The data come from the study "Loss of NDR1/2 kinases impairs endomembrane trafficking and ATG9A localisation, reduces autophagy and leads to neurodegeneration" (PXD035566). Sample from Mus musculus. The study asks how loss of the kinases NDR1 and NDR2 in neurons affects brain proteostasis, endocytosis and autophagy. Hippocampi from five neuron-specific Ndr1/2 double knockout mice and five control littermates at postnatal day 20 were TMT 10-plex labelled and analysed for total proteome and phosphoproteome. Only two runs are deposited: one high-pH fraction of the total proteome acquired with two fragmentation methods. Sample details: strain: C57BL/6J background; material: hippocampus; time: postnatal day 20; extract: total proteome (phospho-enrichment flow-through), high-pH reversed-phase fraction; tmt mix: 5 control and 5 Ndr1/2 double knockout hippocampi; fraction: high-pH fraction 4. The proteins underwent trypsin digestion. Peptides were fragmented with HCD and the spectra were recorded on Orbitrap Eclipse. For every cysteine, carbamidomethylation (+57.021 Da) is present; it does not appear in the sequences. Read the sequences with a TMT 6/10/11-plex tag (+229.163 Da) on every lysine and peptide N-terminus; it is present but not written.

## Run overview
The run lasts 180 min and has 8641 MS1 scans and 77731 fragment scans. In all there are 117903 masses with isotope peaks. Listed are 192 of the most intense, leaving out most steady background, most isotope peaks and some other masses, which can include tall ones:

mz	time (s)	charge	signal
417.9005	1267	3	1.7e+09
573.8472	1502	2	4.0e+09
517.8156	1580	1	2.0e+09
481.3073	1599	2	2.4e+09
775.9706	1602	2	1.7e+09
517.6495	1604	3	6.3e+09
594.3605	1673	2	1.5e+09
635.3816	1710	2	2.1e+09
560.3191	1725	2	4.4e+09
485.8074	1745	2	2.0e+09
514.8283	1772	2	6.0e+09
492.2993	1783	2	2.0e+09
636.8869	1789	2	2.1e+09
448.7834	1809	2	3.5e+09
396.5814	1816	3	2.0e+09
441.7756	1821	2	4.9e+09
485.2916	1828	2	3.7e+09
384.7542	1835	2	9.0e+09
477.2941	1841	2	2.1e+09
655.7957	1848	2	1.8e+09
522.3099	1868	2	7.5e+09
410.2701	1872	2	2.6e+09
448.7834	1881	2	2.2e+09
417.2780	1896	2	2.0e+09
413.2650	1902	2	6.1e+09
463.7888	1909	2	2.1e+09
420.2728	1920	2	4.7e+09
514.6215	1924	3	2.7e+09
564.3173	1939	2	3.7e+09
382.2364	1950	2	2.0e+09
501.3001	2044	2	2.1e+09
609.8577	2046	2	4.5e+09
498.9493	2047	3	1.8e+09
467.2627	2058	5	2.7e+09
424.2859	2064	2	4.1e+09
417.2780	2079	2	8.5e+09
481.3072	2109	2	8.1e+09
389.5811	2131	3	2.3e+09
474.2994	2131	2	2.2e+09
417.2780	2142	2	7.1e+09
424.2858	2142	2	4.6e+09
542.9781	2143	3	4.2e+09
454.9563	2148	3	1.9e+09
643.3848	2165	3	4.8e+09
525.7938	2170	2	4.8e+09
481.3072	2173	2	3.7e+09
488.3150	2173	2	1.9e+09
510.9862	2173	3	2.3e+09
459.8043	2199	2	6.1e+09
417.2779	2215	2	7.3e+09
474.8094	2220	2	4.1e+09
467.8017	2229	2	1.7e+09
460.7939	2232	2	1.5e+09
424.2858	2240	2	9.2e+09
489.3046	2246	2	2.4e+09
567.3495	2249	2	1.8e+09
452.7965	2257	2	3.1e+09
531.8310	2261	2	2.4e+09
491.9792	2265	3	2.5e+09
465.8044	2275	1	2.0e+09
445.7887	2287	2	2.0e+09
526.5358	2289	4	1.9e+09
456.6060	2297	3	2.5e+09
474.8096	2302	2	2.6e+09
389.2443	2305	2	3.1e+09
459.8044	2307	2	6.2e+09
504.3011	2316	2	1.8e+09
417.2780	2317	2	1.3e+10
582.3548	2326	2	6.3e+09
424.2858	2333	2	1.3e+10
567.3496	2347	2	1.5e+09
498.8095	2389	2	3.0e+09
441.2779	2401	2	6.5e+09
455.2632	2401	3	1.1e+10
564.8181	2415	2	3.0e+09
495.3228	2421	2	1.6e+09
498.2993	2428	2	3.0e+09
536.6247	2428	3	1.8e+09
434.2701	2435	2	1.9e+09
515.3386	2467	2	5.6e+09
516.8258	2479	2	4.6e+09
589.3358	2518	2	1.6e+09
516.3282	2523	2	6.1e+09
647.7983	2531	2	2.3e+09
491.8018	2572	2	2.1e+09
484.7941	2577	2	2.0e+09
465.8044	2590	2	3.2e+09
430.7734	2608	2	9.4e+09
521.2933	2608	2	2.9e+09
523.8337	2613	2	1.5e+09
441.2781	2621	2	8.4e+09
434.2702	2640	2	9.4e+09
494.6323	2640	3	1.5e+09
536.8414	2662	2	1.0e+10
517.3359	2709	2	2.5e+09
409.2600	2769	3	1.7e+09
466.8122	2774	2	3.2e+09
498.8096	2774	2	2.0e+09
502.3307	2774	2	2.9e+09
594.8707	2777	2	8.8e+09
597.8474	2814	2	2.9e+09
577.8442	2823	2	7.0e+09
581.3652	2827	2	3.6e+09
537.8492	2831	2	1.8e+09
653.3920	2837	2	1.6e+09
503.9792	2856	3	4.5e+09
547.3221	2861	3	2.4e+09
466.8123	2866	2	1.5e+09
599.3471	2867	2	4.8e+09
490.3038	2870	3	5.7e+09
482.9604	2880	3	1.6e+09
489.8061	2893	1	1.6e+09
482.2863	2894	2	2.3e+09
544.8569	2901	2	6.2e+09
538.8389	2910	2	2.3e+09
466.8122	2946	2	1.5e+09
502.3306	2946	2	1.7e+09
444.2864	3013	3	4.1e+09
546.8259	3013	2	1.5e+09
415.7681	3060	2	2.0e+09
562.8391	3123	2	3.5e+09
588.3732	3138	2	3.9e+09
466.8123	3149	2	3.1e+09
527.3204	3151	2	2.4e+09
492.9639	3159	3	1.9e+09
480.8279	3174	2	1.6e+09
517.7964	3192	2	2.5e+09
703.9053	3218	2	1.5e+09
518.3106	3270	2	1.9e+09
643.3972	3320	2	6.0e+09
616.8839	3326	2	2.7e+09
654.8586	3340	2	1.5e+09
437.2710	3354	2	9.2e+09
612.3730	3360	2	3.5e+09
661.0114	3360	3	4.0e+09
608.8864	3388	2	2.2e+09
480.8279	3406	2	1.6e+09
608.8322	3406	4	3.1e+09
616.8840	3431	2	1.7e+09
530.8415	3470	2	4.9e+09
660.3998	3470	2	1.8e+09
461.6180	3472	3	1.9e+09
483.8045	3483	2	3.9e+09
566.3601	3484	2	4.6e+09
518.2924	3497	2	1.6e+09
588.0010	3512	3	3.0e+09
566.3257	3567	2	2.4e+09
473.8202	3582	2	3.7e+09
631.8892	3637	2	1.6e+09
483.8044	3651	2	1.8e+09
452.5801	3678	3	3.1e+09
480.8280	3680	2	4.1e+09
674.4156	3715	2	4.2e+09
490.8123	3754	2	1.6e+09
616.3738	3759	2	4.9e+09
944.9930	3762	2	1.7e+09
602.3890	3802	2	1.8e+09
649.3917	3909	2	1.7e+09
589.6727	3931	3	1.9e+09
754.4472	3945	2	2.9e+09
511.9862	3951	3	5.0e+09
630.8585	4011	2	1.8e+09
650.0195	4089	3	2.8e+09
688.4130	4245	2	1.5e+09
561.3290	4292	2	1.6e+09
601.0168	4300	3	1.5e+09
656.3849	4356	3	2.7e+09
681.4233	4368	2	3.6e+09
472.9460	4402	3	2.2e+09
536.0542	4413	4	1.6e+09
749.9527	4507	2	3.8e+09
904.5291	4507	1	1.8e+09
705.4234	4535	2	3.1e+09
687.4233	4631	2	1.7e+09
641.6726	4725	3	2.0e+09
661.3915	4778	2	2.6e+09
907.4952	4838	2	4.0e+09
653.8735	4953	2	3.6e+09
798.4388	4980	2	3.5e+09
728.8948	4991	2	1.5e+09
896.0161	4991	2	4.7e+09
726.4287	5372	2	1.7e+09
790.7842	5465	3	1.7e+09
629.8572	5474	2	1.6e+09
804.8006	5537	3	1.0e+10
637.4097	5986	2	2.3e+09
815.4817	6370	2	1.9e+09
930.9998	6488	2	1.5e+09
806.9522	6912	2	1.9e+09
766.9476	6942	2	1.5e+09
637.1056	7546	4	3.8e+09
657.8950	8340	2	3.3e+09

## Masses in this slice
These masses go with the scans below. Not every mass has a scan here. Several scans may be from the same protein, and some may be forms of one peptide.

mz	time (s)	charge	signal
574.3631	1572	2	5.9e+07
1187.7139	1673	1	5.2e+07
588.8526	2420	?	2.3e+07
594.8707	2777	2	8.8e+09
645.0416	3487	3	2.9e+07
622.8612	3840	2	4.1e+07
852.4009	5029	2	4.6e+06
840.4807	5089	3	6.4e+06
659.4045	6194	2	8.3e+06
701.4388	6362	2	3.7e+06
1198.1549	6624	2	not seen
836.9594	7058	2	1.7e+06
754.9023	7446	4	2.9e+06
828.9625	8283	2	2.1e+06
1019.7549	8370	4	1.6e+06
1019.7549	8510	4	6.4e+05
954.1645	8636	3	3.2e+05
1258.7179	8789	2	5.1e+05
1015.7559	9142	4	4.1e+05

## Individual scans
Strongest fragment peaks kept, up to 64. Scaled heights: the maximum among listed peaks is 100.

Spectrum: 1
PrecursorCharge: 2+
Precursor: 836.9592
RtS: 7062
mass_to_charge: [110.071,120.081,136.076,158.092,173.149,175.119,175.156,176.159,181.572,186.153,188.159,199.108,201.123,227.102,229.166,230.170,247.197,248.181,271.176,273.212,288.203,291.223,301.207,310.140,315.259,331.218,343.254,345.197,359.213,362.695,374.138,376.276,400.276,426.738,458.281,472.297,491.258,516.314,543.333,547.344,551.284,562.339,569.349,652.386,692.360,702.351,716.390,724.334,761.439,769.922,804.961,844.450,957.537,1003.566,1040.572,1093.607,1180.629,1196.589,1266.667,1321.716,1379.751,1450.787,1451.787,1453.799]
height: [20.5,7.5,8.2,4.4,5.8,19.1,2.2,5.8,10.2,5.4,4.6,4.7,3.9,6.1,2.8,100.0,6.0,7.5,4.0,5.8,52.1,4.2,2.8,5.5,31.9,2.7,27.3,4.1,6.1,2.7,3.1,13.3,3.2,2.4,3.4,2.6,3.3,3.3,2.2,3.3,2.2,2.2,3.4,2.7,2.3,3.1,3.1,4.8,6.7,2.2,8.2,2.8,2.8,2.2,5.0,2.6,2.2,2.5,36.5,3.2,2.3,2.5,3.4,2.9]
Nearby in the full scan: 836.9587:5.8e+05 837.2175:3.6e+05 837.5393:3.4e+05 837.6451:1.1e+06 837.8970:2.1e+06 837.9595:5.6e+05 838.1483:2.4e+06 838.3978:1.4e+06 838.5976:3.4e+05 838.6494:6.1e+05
Peak labels:
| m/z | ion |
|---|---|
| 158.092 | y1-NH3 |
| 175.119 | y1 |
| 230.170 | whole tag |
| 271.176 | y2-NH3 |
| 288.203 | y2 |
| 315.259 | a1 |
| 343.254 | b1 |
| 374.138 | internal PEM[+15.9949] |
| 516.314 | y4 |
| 569.349 | b3 |
| 652.386 | b4-CH4SO |
| 716.390 | b4 |
| 804.961 | precursor-CH4SO²⁺ |
| 844.450 | y7 |
| 1040.572 | y9-CH4SO |
| 1093.607 | b8-CH4SO |
| 1266.667 | y11-CH4SO |
| 1321.716 | b10-CH4SO |
Candidate: IPEM[+15.9949]LQAEIDLR [confident, 99%]

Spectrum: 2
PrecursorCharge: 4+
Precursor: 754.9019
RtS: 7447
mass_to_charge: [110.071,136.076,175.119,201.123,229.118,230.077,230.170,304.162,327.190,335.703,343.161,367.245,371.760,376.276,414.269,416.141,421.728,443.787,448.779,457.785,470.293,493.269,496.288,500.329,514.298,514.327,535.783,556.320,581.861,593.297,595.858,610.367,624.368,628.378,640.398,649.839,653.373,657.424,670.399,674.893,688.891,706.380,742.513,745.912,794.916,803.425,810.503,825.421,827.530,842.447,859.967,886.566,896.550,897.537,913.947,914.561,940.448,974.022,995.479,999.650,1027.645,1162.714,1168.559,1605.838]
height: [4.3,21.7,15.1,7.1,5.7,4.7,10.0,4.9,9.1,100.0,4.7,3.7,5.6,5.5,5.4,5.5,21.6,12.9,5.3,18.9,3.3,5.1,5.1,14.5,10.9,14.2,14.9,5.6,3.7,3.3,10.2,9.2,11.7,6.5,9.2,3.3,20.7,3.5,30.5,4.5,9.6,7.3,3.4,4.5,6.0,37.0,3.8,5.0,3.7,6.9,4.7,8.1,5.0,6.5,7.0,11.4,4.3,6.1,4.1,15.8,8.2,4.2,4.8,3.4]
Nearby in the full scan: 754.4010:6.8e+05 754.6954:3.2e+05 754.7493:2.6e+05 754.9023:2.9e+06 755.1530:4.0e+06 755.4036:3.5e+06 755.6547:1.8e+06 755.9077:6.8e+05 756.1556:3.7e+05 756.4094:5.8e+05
Peak labels:
| m/z | ion |
|---|---|
| 136.076 | immonium Y |
| 175.119 | y1 |
| 201.123 | internal SL |
| 229.118 | internal DL |
| 230.077 | internal ND |
| 230.170 | whole tag |
| 304.162 | y2 |
| 327.190 | y5-NH3²⁺ |
| 335.703 | y5²⁺ |
| 343.161 | internal NDL |
| 367.245 | internal PLR |
| 414.269 | b6²⁺ |
| 416.141 | internal GEND |
| 421.728 | y7²⁺ |
| 448.779 | b7-H2O²⁺ |
| 457.785 | b7²⁺ |
| 470.293 | b2-NH3 |
| 496.288 | internal PLRE |
| 514.327 | b8²⁺ |
| 535.783 | y9²⁺ |
| 556.320 | y4-NH3 |
| 593.297 | y10²⁺ |
| 595.858 | b9²⁺ |
| 624.368 | b10²⁺ |
| 640.398 | b4-NH3 |
| 649.839 | y11²⁺ |
| 653.373 | y5-NH3 |
| 657.424 | b4 |
| 670.399 | y5 |
| 688.891 | b11²⁺ |
| 706.380 | y12²⁺ |
| 745.912 | b12²⁺ |
| 794.916 | b13-NH3²⁺ |
| 803.425 | b13²⁺ |
| 810.503 | b6-NH3 |
| 825.421 | y7-NH3 |
| 827.530 | b6 |
| 842.447 | y7 |
| 859.967 | b14²⁺ |
| 886.566 | a7 |
| 896.550 | b7-H2O |
| 897.537 | b7-NH3 |
| 913.947 | y16²⁺ |
| 914.561 | b7 |
| 940.448 | y8-NH3 |
| 974.022 | b16²⁺ |
| 995.479 | y17²⁺ |
| 999.650 | a8 |
| 1027.645 | b8 |
| 1168.559 | y10-NH3 |
| 1605.838 | b13 |
Candidate: RTLGLGSLYGENDLLDLDGDPLRER [confident, 99%]

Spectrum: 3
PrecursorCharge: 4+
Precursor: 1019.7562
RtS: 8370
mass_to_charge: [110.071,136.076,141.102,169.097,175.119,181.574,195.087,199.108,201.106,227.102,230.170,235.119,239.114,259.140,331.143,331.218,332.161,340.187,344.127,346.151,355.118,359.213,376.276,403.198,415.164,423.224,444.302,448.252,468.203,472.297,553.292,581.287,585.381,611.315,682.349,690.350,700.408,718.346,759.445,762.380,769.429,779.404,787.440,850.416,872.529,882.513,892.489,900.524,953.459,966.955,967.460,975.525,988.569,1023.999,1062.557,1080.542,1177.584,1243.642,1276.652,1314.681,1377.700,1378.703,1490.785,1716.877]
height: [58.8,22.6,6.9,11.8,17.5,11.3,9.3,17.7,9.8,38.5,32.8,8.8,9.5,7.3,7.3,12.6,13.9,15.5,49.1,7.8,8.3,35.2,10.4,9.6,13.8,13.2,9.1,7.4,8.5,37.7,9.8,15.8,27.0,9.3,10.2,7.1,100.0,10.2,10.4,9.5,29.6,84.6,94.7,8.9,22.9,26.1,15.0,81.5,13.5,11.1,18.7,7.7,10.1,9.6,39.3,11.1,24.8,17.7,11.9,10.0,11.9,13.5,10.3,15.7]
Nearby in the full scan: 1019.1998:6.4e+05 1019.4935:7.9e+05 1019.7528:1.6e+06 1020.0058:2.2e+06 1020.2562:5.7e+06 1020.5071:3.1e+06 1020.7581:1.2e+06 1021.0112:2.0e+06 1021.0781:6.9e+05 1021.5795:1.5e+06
Peak labels:
| m/z | ion |
|---|---|
| 110.071 | immonium H |
| 136.076 | immonium Y |
| 141.102 | internal PA-CO |
| 169.097 | internal PA |
| 175.119 | y1 |
| 195.087 | internal HG |
| 199.108 | internal PE-CO |
| 227.102 | internal PE |
| 230.170 | whole tag |
| 235.119 | internal HP |
| 239.114 | internal TH |
| 259.140 | y2-NH3 |
| 331.143 | internal GCI |
| 331.218 | a1 |
| 332.161 | internal PAY |
| 340.187 | internal PEL |
| 344.127 | internal PMD |
| 355.118 | internal HGC |
| 359.213 | b1 |
| 403.198 | internal PAYA |
| 415.164 | internal PMDA |
| 444.302 | a2 |
| 448.252 | y4 |
| 468.203 | internal HGCI |
| 472.297 | b2 |
| 585.381 | b3 |
| 611.315 | y5 |
| 682.349 | y6 |
| 700.408 | b4 |
| 759.445 | a5 |
| 762.380 | y7-NH3 |
| 769.429 | b5-H2O |
| 779.404 | y7 |
| 787.440 | b5 |
| 872.529 | a6 |
| 882.513 | b6-H2O |
| 892.489 | y8 |
| 900.524 | b6 |
| 966.955 | b15²⁺ |
| 967.460 | b15²⁺ iso1 |
| 975.525 | y9-CH4SO |
| 1062.557 | y10-CH4SO |
| 1177.584 | y11-CH4SO |
| 1243.642 | b9 |
| 1276.652 | y12-CH4SO |
| 1314.681 | b10 |
| 1377.700 | y13-CH4SO |
| 1378.703 | y13-CH4SO iso1 |
| 1490.785 | y14-CH4SO |
| 1716.877 | y16-CH4SO |
Candidate: ELLDSLPMDAYTHGCILHPELTVDSM[+15.9949]IPAYATTR [fairly confident, 90%]

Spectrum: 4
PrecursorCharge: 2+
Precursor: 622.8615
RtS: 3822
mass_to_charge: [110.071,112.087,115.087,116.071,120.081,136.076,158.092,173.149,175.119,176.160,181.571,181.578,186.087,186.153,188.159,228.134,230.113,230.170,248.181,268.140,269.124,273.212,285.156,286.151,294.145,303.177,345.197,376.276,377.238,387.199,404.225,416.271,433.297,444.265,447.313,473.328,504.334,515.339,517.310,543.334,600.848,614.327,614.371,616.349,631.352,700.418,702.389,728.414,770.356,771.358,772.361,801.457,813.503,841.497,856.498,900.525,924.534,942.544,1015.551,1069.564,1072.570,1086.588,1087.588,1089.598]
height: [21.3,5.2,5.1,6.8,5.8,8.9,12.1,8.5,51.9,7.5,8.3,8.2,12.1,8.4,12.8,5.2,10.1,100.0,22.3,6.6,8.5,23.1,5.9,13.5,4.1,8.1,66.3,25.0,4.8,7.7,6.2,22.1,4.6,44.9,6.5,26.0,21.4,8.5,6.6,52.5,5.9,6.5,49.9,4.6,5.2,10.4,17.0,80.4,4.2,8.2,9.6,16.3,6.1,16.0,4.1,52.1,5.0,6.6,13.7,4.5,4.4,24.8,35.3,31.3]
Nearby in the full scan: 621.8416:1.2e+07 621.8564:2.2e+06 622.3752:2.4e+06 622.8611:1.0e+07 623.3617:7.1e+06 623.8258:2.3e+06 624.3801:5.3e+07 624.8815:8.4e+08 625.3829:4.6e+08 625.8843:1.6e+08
Peak labels:
| m/z | ion |
|---|---|
| 112.087 | immonium R-NH3 |
| 158.092 | y1-NH3 |
| 175.119 | y1 |
| 186.087 | internal AN |
| 228.134 | internal NL |
| 230.113 | internal TQ |
| 230.170 | whole tag |
| 285.156 | internal VAN |
| 286.151 | y2-NH3 |
| 303.177 | y2 |
| 345.197 | b1 |
| 387.199 | y3-NH3 |
| 404.225 | y3 |
| 416.271 | a2 |
| 444.265 | b2 |
| 515.339 | a3 |
| 517.310 | y4 |
| 543.334 | b3 |
| 614.327 | y5-NH3 |
| 614.371 | b4 |
| 631.352 | y5 |
| 700.418 | a5 |
| 702.389 | y6 |
| 728.414 | b5 |
| 801.457 | y7 |
| 813.503 | a6 |
| 841.497 | b6 |
| 900.525 | y8 |
| 924.534 | b7-H2O |
| 942.544 | b7 |
Candidate: DVVANLTQR [confident, 99%]

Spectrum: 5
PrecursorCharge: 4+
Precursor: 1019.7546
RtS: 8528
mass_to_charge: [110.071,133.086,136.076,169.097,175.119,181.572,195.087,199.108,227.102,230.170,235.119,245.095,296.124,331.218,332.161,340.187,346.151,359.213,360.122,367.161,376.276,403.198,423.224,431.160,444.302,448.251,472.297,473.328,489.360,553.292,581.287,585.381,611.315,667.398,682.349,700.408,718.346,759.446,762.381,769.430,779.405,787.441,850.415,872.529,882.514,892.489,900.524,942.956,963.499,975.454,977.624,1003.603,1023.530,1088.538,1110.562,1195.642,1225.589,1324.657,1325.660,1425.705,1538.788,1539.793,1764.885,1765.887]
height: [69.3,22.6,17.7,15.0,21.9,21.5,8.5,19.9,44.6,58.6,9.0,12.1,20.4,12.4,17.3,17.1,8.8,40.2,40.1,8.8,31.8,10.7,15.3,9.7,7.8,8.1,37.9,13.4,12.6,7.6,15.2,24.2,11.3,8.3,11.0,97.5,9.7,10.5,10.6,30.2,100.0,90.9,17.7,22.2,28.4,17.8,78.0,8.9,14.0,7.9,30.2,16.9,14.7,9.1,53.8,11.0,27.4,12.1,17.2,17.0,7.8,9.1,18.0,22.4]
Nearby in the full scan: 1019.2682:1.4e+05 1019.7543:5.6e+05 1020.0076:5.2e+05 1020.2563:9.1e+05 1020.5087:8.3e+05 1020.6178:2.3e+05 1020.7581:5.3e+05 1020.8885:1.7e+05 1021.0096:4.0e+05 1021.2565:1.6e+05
The same precursor as scan 3, but 3 min later. A modification may sit on another residue here, which would move the fragments between the two sites. Recurring here: that scan's b5, b6, y1, y4, y5, y6, y7 and y8.
Peak labels:
| m/z | ion |
|---|---|
| 110.071 | immonium H |
| 136.076 | immonium Y |
| 169.097 | internal PA |
| 175.119 | y1 |
| 195.087 | internal HG |
| 199.108 | internal PE-CO |
| 227.102 | internal PE |
| 230.170 | whole tag |
| 235.119 | internal HP |
| 245.095 | internal PM[+15.9949] |
| 331.218 | a1 |
| 332.161 | internal PAY |
| 340.187 | internal PEL |
| 359.213 | b1 |
| 360.122 | internal PM[+15.9949]D |
| 403.198 | internal PAYA |
| 431.160 | internal PM[+15.9949]DA |
| 444.302 | a2 |
| 448.251 | y4 |
| 472.297 | b2 |
| 585.381 | b3 |
| 611.315 | y5 |
| 682.349 | y6 |
| 700.408 | b4 |
| 759.446 | a5 |
| 762.381 | y7-NH3 |
| 769.430 | b5-H2O |
| 779.405 | y7 |
| 787.441 | b5 |
| 872.529 | a6 |
| 882.514 | b6-H2O |
| 892.489 | y8 |
| 900.524 | b6 |
| 942.956 | y17-NH3²⁺ |
| 1023.530 | y9 |
| 1110.562 | y10 |
| 1195.642 | b9-CH4SO |
| 1225.589 | y11 |
| 1324.657 | y12 |
| 1325.660 | y12 iso1 |
| 1425.705 | y13 |
| 1538.788 | y14 |
| 1539.793 | y14 iso1 |
| 1764.885 | y16 |
| 1765.887 | y16 iso1 |
Candidate: ELLDSLPM[+15.9949]DAYTHGCILHPELTVDSMIPAYATTR [confident, 99%]

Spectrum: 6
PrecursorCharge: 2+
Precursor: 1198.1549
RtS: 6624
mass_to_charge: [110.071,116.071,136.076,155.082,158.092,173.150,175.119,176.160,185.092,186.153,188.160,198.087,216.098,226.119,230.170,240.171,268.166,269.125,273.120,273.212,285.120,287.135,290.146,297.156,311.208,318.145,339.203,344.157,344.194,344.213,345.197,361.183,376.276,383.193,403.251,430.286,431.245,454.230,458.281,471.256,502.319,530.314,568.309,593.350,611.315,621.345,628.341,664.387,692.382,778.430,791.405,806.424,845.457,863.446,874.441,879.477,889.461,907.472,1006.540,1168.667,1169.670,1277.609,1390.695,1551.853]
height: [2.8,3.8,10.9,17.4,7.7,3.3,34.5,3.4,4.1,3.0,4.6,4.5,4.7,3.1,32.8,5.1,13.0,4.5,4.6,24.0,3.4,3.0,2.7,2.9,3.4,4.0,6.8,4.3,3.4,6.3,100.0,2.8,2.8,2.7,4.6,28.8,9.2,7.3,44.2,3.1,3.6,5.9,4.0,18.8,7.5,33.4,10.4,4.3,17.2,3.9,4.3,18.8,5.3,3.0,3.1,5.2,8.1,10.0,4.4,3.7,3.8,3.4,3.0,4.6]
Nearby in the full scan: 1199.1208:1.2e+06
Peak labels:
| m/z | ion |
|---|---|
| 158.092 | y1-NH3 |
| 175.119 | y1 |
| 230.170 | whole tag |
| 344.213 | b1 |
| 403.251 | a2 |
| 431.245 | b2 |
| 502.319 | a3 |
| 530.314 | b3 |
| 845.457 | b6 |
| 1168.667 | y11 |
| 1169.670 | y11 iso1 |
Candidate: NSVLSDPGLDSPQTSPVILAR [fairly confident, 90%]

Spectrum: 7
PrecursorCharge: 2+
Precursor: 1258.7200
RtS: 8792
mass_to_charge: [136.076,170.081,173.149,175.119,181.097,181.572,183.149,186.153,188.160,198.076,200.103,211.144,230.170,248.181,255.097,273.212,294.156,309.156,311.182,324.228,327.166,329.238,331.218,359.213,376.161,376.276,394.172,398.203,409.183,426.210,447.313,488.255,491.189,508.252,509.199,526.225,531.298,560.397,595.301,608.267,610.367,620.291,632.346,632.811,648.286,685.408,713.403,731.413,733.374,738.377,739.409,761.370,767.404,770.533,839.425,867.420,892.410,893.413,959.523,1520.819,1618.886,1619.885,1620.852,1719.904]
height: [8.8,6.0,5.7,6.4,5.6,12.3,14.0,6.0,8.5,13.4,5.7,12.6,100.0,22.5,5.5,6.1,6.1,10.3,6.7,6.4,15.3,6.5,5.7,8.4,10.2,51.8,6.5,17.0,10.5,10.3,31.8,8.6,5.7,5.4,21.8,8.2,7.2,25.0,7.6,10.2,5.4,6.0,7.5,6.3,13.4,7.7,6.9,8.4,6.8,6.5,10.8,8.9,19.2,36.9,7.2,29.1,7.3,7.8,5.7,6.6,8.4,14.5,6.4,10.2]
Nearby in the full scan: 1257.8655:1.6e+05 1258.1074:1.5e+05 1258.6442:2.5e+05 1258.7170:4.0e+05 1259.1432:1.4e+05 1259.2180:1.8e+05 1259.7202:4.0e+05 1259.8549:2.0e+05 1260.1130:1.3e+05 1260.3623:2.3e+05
Peak labels: no ion series assigned
Candidate: no reliable match

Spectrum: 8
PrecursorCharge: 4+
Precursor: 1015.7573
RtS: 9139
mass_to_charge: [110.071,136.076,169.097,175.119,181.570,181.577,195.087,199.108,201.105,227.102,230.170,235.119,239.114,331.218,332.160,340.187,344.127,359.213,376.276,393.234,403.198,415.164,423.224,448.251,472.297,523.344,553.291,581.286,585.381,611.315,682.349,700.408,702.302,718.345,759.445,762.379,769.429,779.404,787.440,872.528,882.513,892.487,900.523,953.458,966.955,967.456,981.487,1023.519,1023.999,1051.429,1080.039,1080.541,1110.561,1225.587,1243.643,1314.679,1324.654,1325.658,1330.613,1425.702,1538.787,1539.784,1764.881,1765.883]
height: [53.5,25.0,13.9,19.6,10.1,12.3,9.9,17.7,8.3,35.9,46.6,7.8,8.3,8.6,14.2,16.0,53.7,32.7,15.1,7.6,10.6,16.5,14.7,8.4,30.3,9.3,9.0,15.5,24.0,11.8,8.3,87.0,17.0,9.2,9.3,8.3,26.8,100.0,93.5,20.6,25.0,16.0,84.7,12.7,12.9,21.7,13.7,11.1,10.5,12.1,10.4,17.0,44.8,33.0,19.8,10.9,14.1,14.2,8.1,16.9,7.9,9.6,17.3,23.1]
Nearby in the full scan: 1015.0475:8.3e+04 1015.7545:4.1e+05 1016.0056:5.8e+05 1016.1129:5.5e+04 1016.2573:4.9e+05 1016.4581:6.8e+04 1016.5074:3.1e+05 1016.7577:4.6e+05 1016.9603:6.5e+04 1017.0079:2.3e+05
Against scan 5, this peptide measures about 15.99 Da lighter. Shared peaks include scan 5's y8, y9, y10, y11, y12, y13, y14 and y16.
Peak labels:
| m/z | ion |
|---|---|
| 110.071 | immonium H |
| 136.076 | immonium Y |
| 169.097 | internal PA |
| 175.119 | y1 |
| 195.087 | internal HG |
| 199.108 | internal PE-CO |
| 227.102 | internal PE |
| 230.170 | whole tag |
| 235.119 | internal HP |
| 239.114 | internal TH |
| 331.218 | a1 |
| 332.160 | internal PAY |
| 340.187 | internal PEL |
| 344.127 | internal PMD |
| 359.213 | b1 |
| 403.198 | internal PAYA |
| 415.164 | internal PMDA |
| 448.251 | y4 |
| 472.297 | b2 |
| 585.381 | b3 |
| 611.315 | y5 |
| 682.349 | y6 |
| 700.408 | b4 |
| 759.445 | a5 |
| 762.379 | y7-NH3 |
| 769.429 | b5-H2O |
| 779.404 | y7 |
| 787.440 | b5 |
| 872.528 | a6 |
| 882.513 | b6-H2O |
| 892.487 | y8 |
| 900.523 | b6 |
| 966.955 | b15²⁺ |
| 967.456 | b15²⁺ iso1 |
| 1023.519 | y9 |
| 1080.039 | b17²⁺ |
| 1080.541 | b17²⁺ iso1 |
| 1110.561 | y10 |
| 1225.587 | y11 |
| 1243.643 | b9 |
| 1314.679 | b10 |
| 1324.654 | y12 |
| 1325.658 | y12 iso1 |
| 1425.702 | y13 |
| 1538.787 | y14 |
| 1539.784 | y14 iso1 |
| 1764.881 | y16 |
| 1765.883 | y16 iso1 |
Candidate: ELLDSLPMDAYTHGCILHPELTVDSMIPAYATTR [confident, 99%]

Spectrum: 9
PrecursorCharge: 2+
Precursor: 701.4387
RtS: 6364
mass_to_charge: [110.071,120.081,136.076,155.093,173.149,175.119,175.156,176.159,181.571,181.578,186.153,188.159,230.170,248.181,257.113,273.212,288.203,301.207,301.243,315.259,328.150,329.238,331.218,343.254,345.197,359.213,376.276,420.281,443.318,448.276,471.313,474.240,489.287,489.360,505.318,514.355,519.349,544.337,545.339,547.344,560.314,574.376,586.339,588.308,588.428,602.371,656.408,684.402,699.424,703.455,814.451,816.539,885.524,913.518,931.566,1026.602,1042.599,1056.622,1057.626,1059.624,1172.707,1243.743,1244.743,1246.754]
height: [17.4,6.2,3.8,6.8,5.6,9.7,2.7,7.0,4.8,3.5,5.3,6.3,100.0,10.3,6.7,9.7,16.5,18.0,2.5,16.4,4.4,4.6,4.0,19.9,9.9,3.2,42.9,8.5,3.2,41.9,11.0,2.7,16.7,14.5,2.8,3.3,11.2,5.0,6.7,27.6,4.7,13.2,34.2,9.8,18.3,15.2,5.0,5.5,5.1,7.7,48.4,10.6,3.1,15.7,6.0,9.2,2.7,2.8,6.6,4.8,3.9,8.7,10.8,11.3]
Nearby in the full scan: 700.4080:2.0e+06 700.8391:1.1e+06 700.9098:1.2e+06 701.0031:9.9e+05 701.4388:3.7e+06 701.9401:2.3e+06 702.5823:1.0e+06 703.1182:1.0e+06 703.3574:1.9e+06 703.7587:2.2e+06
Peak labels:
| m/z | ion |
|---|---|
| 230.170 | whole tag |
| 315.259 | a1 |
| 343.254 | b1 |
| 376.276 | y1 |
| 443.318 | a2 |
| 471.313 | b2 |
| 489.360 | y2 |
| 586.339 | b3 |
| 588.428 | y3 |
| 699.424 | b4 |
| 703.455 | y4 |
| 814.451 | b5 |
| 816.539 | y5 |
| 885.524 | a6 |
| 913.518 | b6 |
| 931.566 | y6 |
| 1026.602 | b7 |
| 1042.599 | y7-NH3 |
| 1059.624 | y7 |
Candidate: LQDLDVIK [confident, 99%]

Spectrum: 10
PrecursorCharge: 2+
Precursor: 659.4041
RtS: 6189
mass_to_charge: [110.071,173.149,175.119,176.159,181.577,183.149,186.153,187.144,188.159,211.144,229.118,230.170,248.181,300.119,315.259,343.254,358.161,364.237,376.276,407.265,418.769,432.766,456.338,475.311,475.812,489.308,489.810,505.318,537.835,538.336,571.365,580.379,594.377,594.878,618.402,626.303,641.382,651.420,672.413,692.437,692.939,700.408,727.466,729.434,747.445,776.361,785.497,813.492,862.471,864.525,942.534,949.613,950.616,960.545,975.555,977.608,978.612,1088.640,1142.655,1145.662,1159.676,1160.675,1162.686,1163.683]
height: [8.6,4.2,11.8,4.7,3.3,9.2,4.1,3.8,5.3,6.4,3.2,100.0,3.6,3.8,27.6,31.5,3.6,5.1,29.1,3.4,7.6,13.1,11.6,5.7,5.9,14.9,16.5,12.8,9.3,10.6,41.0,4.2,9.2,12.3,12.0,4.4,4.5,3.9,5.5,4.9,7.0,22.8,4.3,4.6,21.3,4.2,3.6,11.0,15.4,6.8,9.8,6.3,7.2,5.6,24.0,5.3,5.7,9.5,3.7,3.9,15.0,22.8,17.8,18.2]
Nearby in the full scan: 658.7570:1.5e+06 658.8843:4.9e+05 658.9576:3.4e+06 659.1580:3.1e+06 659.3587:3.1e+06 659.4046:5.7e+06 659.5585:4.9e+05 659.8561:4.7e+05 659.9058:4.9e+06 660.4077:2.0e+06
Peak labels:
| m/z | ion |
|---|---|
| 230.170 | whole tag |
| 315.259 | a1 |
| 343.254 | b1 |
| 358.161 | internal LDE |
| 376.276 | y1 |
| 456.338 | b2 |
| 505.318 | y2 |
| 571.365 | b3 |
| 618.402 | y3 |
| 672.413 | a4 |
| 700.408 | b4 |
| 729.434 | y4-H2O |
| 747.445 | y4 |
| 785.497 | a5 |
| 813.492 | b5 |
| 862.471 | y5 |
| 942.534 | b6 |
| 975.555 | y6 |
Candidate: ILDELEK [tentative, 50%] / LLDEIEK [tentative, 50%]
Leucine and isoleucine cannot be told apart here.

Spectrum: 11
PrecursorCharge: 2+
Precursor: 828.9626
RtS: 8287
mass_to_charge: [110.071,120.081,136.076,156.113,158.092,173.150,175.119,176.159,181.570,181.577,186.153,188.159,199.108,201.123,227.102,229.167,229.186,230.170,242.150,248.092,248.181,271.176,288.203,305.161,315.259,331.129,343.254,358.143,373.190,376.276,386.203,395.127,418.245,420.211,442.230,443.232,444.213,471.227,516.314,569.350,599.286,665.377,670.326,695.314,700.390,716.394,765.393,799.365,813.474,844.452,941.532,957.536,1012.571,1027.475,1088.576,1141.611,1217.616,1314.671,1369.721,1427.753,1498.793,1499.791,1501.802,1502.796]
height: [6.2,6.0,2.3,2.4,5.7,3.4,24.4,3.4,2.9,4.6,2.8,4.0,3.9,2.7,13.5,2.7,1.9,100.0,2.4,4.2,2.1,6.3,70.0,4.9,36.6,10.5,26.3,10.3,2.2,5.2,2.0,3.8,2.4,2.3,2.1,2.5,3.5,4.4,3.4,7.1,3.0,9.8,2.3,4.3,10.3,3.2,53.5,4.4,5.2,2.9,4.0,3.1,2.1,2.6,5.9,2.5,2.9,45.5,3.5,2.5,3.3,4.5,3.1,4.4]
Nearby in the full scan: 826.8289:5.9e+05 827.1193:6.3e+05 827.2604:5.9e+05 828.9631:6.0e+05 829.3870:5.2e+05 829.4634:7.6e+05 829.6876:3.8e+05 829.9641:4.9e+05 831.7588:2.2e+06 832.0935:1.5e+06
Against scan 1, the neutral mass is about 15.99 Da lighter. The peaks in common include scan 1's b1, b3, y1, y2, y4 and y7. Moved by the same mass: that scan's b4 to 700.390.
Peak labels:
| m/z | ion |
|---|---|
| 158.092 | y1-NH3 |
| 175.119 | y1 |
| 199.108 | internal PE-CO |
| 227.102 | internal PE |
| 230.170 | whole tag |
| 242.150 | internal LQ |
| 271.176 | y2-NH3 |
| 288.203 | y2 |
| 315.259 | a1 |
| 343.254 | b1 |
| 358.143 | internal PEM |
| 373.190 | internal MLQ |
| 386.203 | y3-NH3 |
| 442.230 | internal LQAE |
| 471.227 | internal PEML |
| 516.314 | y4 |
| 569.350 | b3 |
| 599.286 | internal PEMLQ |
| 670.326 | internal PEMLQA |
| 700.390 | b4 |
| 716.394 | y6 |
| 813.474 | b5 |
| 844.452 | y7 |
| 941.532 | b6 |
| 957.536 | y8 |
| 1012.571 | b7 |
| 1088.576 | y9 |
| 1141.611 | b8 |
| 1217.616 | y10 |
| 1314.671 | y11 |
| 1369.721 | b10 |
Candidate: IPEMLQAEIDLR [confident, 99%]

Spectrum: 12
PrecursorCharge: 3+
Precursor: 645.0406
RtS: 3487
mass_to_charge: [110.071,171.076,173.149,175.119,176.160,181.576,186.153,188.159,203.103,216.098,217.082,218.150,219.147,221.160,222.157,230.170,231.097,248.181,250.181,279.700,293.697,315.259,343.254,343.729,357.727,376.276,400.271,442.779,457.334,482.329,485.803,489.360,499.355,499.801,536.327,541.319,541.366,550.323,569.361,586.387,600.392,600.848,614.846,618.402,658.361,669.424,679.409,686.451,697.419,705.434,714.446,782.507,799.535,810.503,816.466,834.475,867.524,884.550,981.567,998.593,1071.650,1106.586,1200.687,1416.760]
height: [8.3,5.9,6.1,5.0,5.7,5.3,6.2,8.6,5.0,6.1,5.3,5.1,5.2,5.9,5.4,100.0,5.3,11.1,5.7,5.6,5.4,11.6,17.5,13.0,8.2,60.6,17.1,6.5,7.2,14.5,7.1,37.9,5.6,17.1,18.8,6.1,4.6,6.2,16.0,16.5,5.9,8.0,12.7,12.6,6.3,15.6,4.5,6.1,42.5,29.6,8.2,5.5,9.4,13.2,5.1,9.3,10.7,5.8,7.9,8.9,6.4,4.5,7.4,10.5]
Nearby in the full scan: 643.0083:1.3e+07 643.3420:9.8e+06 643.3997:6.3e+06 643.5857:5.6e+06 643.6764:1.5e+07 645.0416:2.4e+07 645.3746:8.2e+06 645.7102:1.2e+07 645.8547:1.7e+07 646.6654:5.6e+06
Peak labels:
| m/z | ion |
|---|---|
| 203.103 | internal TE-CO |
| 216.098 | internal SQ |
| 217.082 | internal ES |
| 230.170 | whole tag |
| 231.097 | internal TE |
| 250.181 | b2²⁺ |
| 293.697 | b3²⁺ |
| 315.259 | a1 |
| 343.254 | b1 |
| 357.727 | b4²⁺ |
| 376.276 | y1 |
| 442.779 | b6²⁺ |
| 482.329 | b2-NH3 |
| 489.360 | y2 |
| 499.355 | b2 |
| 499.801 | b7²⁺ |
| 541.319 | b8-H2O²⁺ |
| 550.323 | b8²⁺ |
| 569.361 | b3-NH3 |
| 586.387 | b3 |
| 600.392 | y3-H2O |
| 614.846 | b9²⁺ |
| 618.402 | y3 |
| 658.361 | b10²⁺ |
| 686.451 | a4 |
| 697.419 | b4-NH3 |
| 705.434 | y4 |
| 714.446 | b4 |
| 810.503 | b5-NH3 |
| 816.466 | y5-H2O |
| 834.475 | y5 |
| 867.524 | b6-NH3 |
| 884.550 | b6 |
| 981.567 | b7-NH3 |
| 998.593 | b7 |
| 1106.586 | y8 |
| 1416.760 | y11-H2O |
Candidate: IRSQIGNTESELK [confident, 99%]

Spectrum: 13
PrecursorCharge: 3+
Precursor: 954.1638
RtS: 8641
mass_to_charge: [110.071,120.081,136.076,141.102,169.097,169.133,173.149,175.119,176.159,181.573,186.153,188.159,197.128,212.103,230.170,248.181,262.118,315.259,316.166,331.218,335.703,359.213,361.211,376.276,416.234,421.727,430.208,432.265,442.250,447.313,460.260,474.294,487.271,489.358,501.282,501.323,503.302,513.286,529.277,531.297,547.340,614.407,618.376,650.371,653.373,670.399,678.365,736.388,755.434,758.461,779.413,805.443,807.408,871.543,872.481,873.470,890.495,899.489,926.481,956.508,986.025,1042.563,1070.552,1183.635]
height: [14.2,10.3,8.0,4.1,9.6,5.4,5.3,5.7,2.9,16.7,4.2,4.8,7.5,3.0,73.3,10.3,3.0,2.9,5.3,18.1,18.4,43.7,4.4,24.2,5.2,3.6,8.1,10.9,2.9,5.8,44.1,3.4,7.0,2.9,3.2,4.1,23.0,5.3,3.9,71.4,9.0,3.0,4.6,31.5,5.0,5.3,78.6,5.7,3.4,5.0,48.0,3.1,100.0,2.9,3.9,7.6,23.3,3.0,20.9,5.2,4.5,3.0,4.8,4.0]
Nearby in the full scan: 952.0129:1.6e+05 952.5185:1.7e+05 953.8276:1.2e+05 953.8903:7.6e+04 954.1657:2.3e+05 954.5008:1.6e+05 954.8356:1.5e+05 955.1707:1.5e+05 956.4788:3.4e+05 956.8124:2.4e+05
Relative to scan 2, this peptide measures about 156.11 Da lighter. Recurring here: that scan's y1, y5, y5²⁺ and y7²⁺. Shifted by that mass: that scan's b4 to 501.323 (b3 here), b7 to 758.461 (b6 here), b8 to 871.543 (b7 here).
Peak labels:
| m/z | ion |
|---|---|
| 136.076 | immonium Y |
| 175.119 | y1 |
| 230.170 | whole tag |
| 331.218 | b1 |
| 335.703 | y5²⁺ |
| 421.727 | y7²⁺ |
| 442.250 | y3-H2O |
| 460.260 | y3 |
| 501.323 | b3 |
| 614.407 | b4 |
| 653.373 | y5-NH3 |
| 670.399 | y5 |
| 758.461 | b6 |
| 871.543 | b7 |
| 1070.552 | y9 |
Candidate: TLGLGSLYGENDLLDLDGDPLRER [fairly confident, 90%]

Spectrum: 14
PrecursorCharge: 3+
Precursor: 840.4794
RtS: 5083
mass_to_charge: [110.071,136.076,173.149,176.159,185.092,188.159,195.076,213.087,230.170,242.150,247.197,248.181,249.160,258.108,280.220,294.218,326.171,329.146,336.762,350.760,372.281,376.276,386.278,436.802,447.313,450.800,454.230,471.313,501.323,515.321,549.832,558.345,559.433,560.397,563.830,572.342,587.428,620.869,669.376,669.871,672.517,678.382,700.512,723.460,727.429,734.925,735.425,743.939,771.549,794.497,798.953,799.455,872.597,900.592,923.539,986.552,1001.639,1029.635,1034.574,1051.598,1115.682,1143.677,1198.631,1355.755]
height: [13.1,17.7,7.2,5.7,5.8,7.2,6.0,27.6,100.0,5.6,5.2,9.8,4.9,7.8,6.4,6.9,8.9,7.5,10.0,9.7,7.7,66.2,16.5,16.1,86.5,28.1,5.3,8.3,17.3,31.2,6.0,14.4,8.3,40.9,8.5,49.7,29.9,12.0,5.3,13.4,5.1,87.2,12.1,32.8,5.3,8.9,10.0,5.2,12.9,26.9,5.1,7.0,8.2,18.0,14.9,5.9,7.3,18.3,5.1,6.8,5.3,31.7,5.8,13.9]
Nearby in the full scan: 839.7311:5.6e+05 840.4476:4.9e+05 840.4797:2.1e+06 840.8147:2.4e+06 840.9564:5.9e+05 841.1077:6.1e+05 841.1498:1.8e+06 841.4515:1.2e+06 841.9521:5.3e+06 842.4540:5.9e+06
Peak labels:
| m/z | ion |
|---|---|
| 136.076 | immonium Y |
| 185.092 | internal PD-CO |
| 213.087 | internal PD |
| 230.170 | whole tag |
| 242.150 | internal LQ |
| 258.108 | internal QE |
| 294.218 | b1²⁺ |
| 326.171 | internal PDL |
| 329.146 | internal QEA |
| 350.760 | b2²⁺ |
| 376.276 | y1 |
| 386.278 | b3²⁺ |
| 447.313 | y2 |
| 450.800 | b4²⁺ |
| 454.230 | internal PDLQ |
| 515.321 | b5²⁺ |
| 559.433 | a1 |
| 560.397 | y3 |
| 563.830 | b6-NH3²⁺ |
| 572.342 | b6²⁺ |
| 587.428 | b1 |
| 620.869 | b7²⁺ |
| 669.376 | b8-H2O²⁺ |
| 669.871 | b8-NH3²⁺ |
| 672.517 | a2 |
| 678.382 | b8²⁺ |
| 700.512 | b2 |
| 723.460 | y4 |
| 734.925 | b9²⁺ |
| 735.425 | b9²⁺ iso1 |
| 771.549 | b3 |
| 794.497 | y5 |
| 798.953 | b10²⁺ |
| 799.455 | b10²⁺ iso1 |
| 872.597 | a4 |
| 900.592 | b4 |
| 923.539 | y6 |
| 1001.639 | a5 |
| 1029.635 | b5 |
| 1034.574 | y7-NH3 |
| 1051.598 | y7 |
| 1115.682 | a6 |
| 1143.677 | b6 |
| 1355.755 | b8 |
Candidate: KLAEENPDLQEAYIAK [confident, 99%]

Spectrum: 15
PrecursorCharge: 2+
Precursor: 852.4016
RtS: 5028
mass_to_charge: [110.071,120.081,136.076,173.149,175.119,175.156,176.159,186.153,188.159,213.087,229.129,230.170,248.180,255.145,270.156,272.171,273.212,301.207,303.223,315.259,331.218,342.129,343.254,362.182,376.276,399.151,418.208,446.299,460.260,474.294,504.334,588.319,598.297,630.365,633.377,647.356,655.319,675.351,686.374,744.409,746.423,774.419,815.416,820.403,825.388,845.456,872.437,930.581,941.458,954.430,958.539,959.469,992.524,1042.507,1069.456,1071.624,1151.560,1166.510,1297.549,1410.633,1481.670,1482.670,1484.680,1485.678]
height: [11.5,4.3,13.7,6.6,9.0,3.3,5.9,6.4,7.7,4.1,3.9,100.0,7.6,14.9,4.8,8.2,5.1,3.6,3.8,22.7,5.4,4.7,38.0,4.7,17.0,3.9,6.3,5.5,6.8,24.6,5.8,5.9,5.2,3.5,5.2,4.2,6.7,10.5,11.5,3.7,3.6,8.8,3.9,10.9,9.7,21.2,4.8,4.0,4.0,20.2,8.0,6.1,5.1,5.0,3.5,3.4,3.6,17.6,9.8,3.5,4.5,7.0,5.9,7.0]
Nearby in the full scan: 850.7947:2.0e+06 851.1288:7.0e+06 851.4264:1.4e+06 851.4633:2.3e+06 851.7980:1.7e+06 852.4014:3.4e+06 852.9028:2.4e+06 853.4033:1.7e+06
Peak labels:
| m/z | ion |
|---|---|
| 136.076 | immonium Y |
| 175.119 | y1 |
| 230.170 | whole tag |
| 255.145 | y2-NH3 |
| 272.171 | y2 |
| 315.259 | a1 |
| 342.129 | internal PDE |
| 343.254 | b1 |
| 399.151 | internal PDEG |
| 418.208 | y3-NH3 |
| 446.299 | a2 |
| 474.294 | b2 |
| 598.297 | y4 |
| 686.374 | b4 |
| 815.416 | b5 |
| 820.403 | precursor-CH4SO²⁺ |
| 825.388 | y7-CH4SO |
| 872.437 | b6 |
| 941.458 | b7-H2O |
| 954.430 | y8-CH4SO |
| 959.469 | b7 |
| 1042.507 | b8-CH4SO |
| 1069.456 | y9-CH4SO |
| 1166.510 | y10-CH4SO |
| 1297.549 | y11-CH4SO |
Candidate: LMPDEGSM[+15.9949]YYPR [confident, 99%]
Further peaks fit a co-eluting peptide: TEQSVALLEQK/2 at m/z 852.50, with y1 376.276, b2 460.260, y2 504.334, b3 588.319, y3 633.377, b4 675.351, b5 774.419, b6 845.456, y6 930.581, b7 958.539, b8 1071.624

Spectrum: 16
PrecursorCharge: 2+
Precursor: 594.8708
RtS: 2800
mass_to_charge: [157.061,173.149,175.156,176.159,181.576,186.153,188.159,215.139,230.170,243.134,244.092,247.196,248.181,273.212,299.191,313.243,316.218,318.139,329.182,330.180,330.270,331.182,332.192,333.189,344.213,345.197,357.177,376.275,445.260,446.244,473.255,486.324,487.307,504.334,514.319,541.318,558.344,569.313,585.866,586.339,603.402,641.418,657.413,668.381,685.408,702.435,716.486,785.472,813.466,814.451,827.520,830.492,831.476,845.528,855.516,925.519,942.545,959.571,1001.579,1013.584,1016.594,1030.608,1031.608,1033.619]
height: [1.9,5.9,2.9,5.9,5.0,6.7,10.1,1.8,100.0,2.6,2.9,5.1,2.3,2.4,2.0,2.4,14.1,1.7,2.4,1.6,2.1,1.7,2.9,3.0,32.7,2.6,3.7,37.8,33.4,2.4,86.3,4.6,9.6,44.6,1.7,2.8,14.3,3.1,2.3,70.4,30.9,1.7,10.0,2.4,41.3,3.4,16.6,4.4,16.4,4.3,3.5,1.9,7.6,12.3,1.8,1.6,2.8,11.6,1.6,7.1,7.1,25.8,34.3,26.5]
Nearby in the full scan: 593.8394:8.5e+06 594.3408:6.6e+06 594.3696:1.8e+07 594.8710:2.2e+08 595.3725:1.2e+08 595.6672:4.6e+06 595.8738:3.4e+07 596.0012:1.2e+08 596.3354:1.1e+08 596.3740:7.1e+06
Peak labels:
| m/z | ion |
|---|---|
| 230.170 | whole tag |
| 345.197 | b1 |
| 376.275 | y1 |
| 445.260 | a2 |
| 473.255 | b2 |
| 558.344 | a3 |
| 569.313 | b3-NH3 |
| 585.866 | precursor-H2O²⁺ |
| 586.339 | b3 |
| 603.402 | y4 |
| 716.486 | y5 |
| 785.472 | a6 |
| 813.466 | b6 |
| 827.520 | y6-NH3 |
Candidate: DQLGGLK [tentative, 55%] / none of these [tentative, 45%]

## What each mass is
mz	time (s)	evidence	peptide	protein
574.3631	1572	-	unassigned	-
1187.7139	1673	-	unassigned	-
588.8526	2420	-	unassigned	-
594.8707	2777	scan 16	DQLGGLK (uncertain)	Herc2, if the peptide is right
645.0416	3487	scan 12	IRSQIGNTESELK	Gdap1
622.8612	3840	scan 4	DVVANLTQR	Arhgef11
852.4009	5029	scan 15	LMPDEGSM[+15.9949]YYPR	Gdap1
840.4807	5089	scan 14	KLAEENPDLQEAYIAK	Gdap1
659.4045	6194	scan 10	ILDELEK (I or L uncertain)	Gdap1 (or a close relative)
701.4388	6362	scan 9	LQDLDVIK	Herc2
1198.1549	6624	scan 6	NSVLSDPGLDSPQTSPVILAR	Arhgef11
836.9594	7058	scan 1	IPEM[+15.9949]LQAEIDLR	Arhgef11
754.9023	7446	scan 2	RTLGLGSLYGENDLLDLDGDPLRER	Arhgef11
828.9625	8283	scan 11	IPEMLQAEIDLR	Arhgef11
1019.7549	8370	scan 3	ELLDSLPMDAYTHGCILHPELTVDSM[+15.9949]IPAYATTR	Gdap1
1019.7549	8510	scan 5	ELLDSLPM[+15.9949]DAYTHGCILHPELTVDSMIPAYATTR	Gdap1
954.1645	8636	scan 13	TLGLGSLYGENDLLDLDGDPLRER	Arhgef11
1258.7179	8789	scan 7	unassigned	-
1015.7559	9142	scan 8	ELLDSLPMDAYTHGCILHPELTVDSMIPAYATTR	Gdap1

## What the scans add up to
- Scans 1, 2, 4, 6, 11 and 13: 5 peptides of Rho guanine nucleotide exchange factor 11 (Arhgef11, Q68FM7). These scans cover residues 281-301, 419-430, 463-487 and 753-761 of its 1552 residues.
- Scans 3, 5, 8, 10, 12, 14 and 15: 5 peptides of Ganglioside-induced differentiation-associated protein 1 (Gdap1, O88741). These scans cover residues 109-120, 126-188 and 208-214 of its 358 residues. 1 of the peptides could also come from a close relative.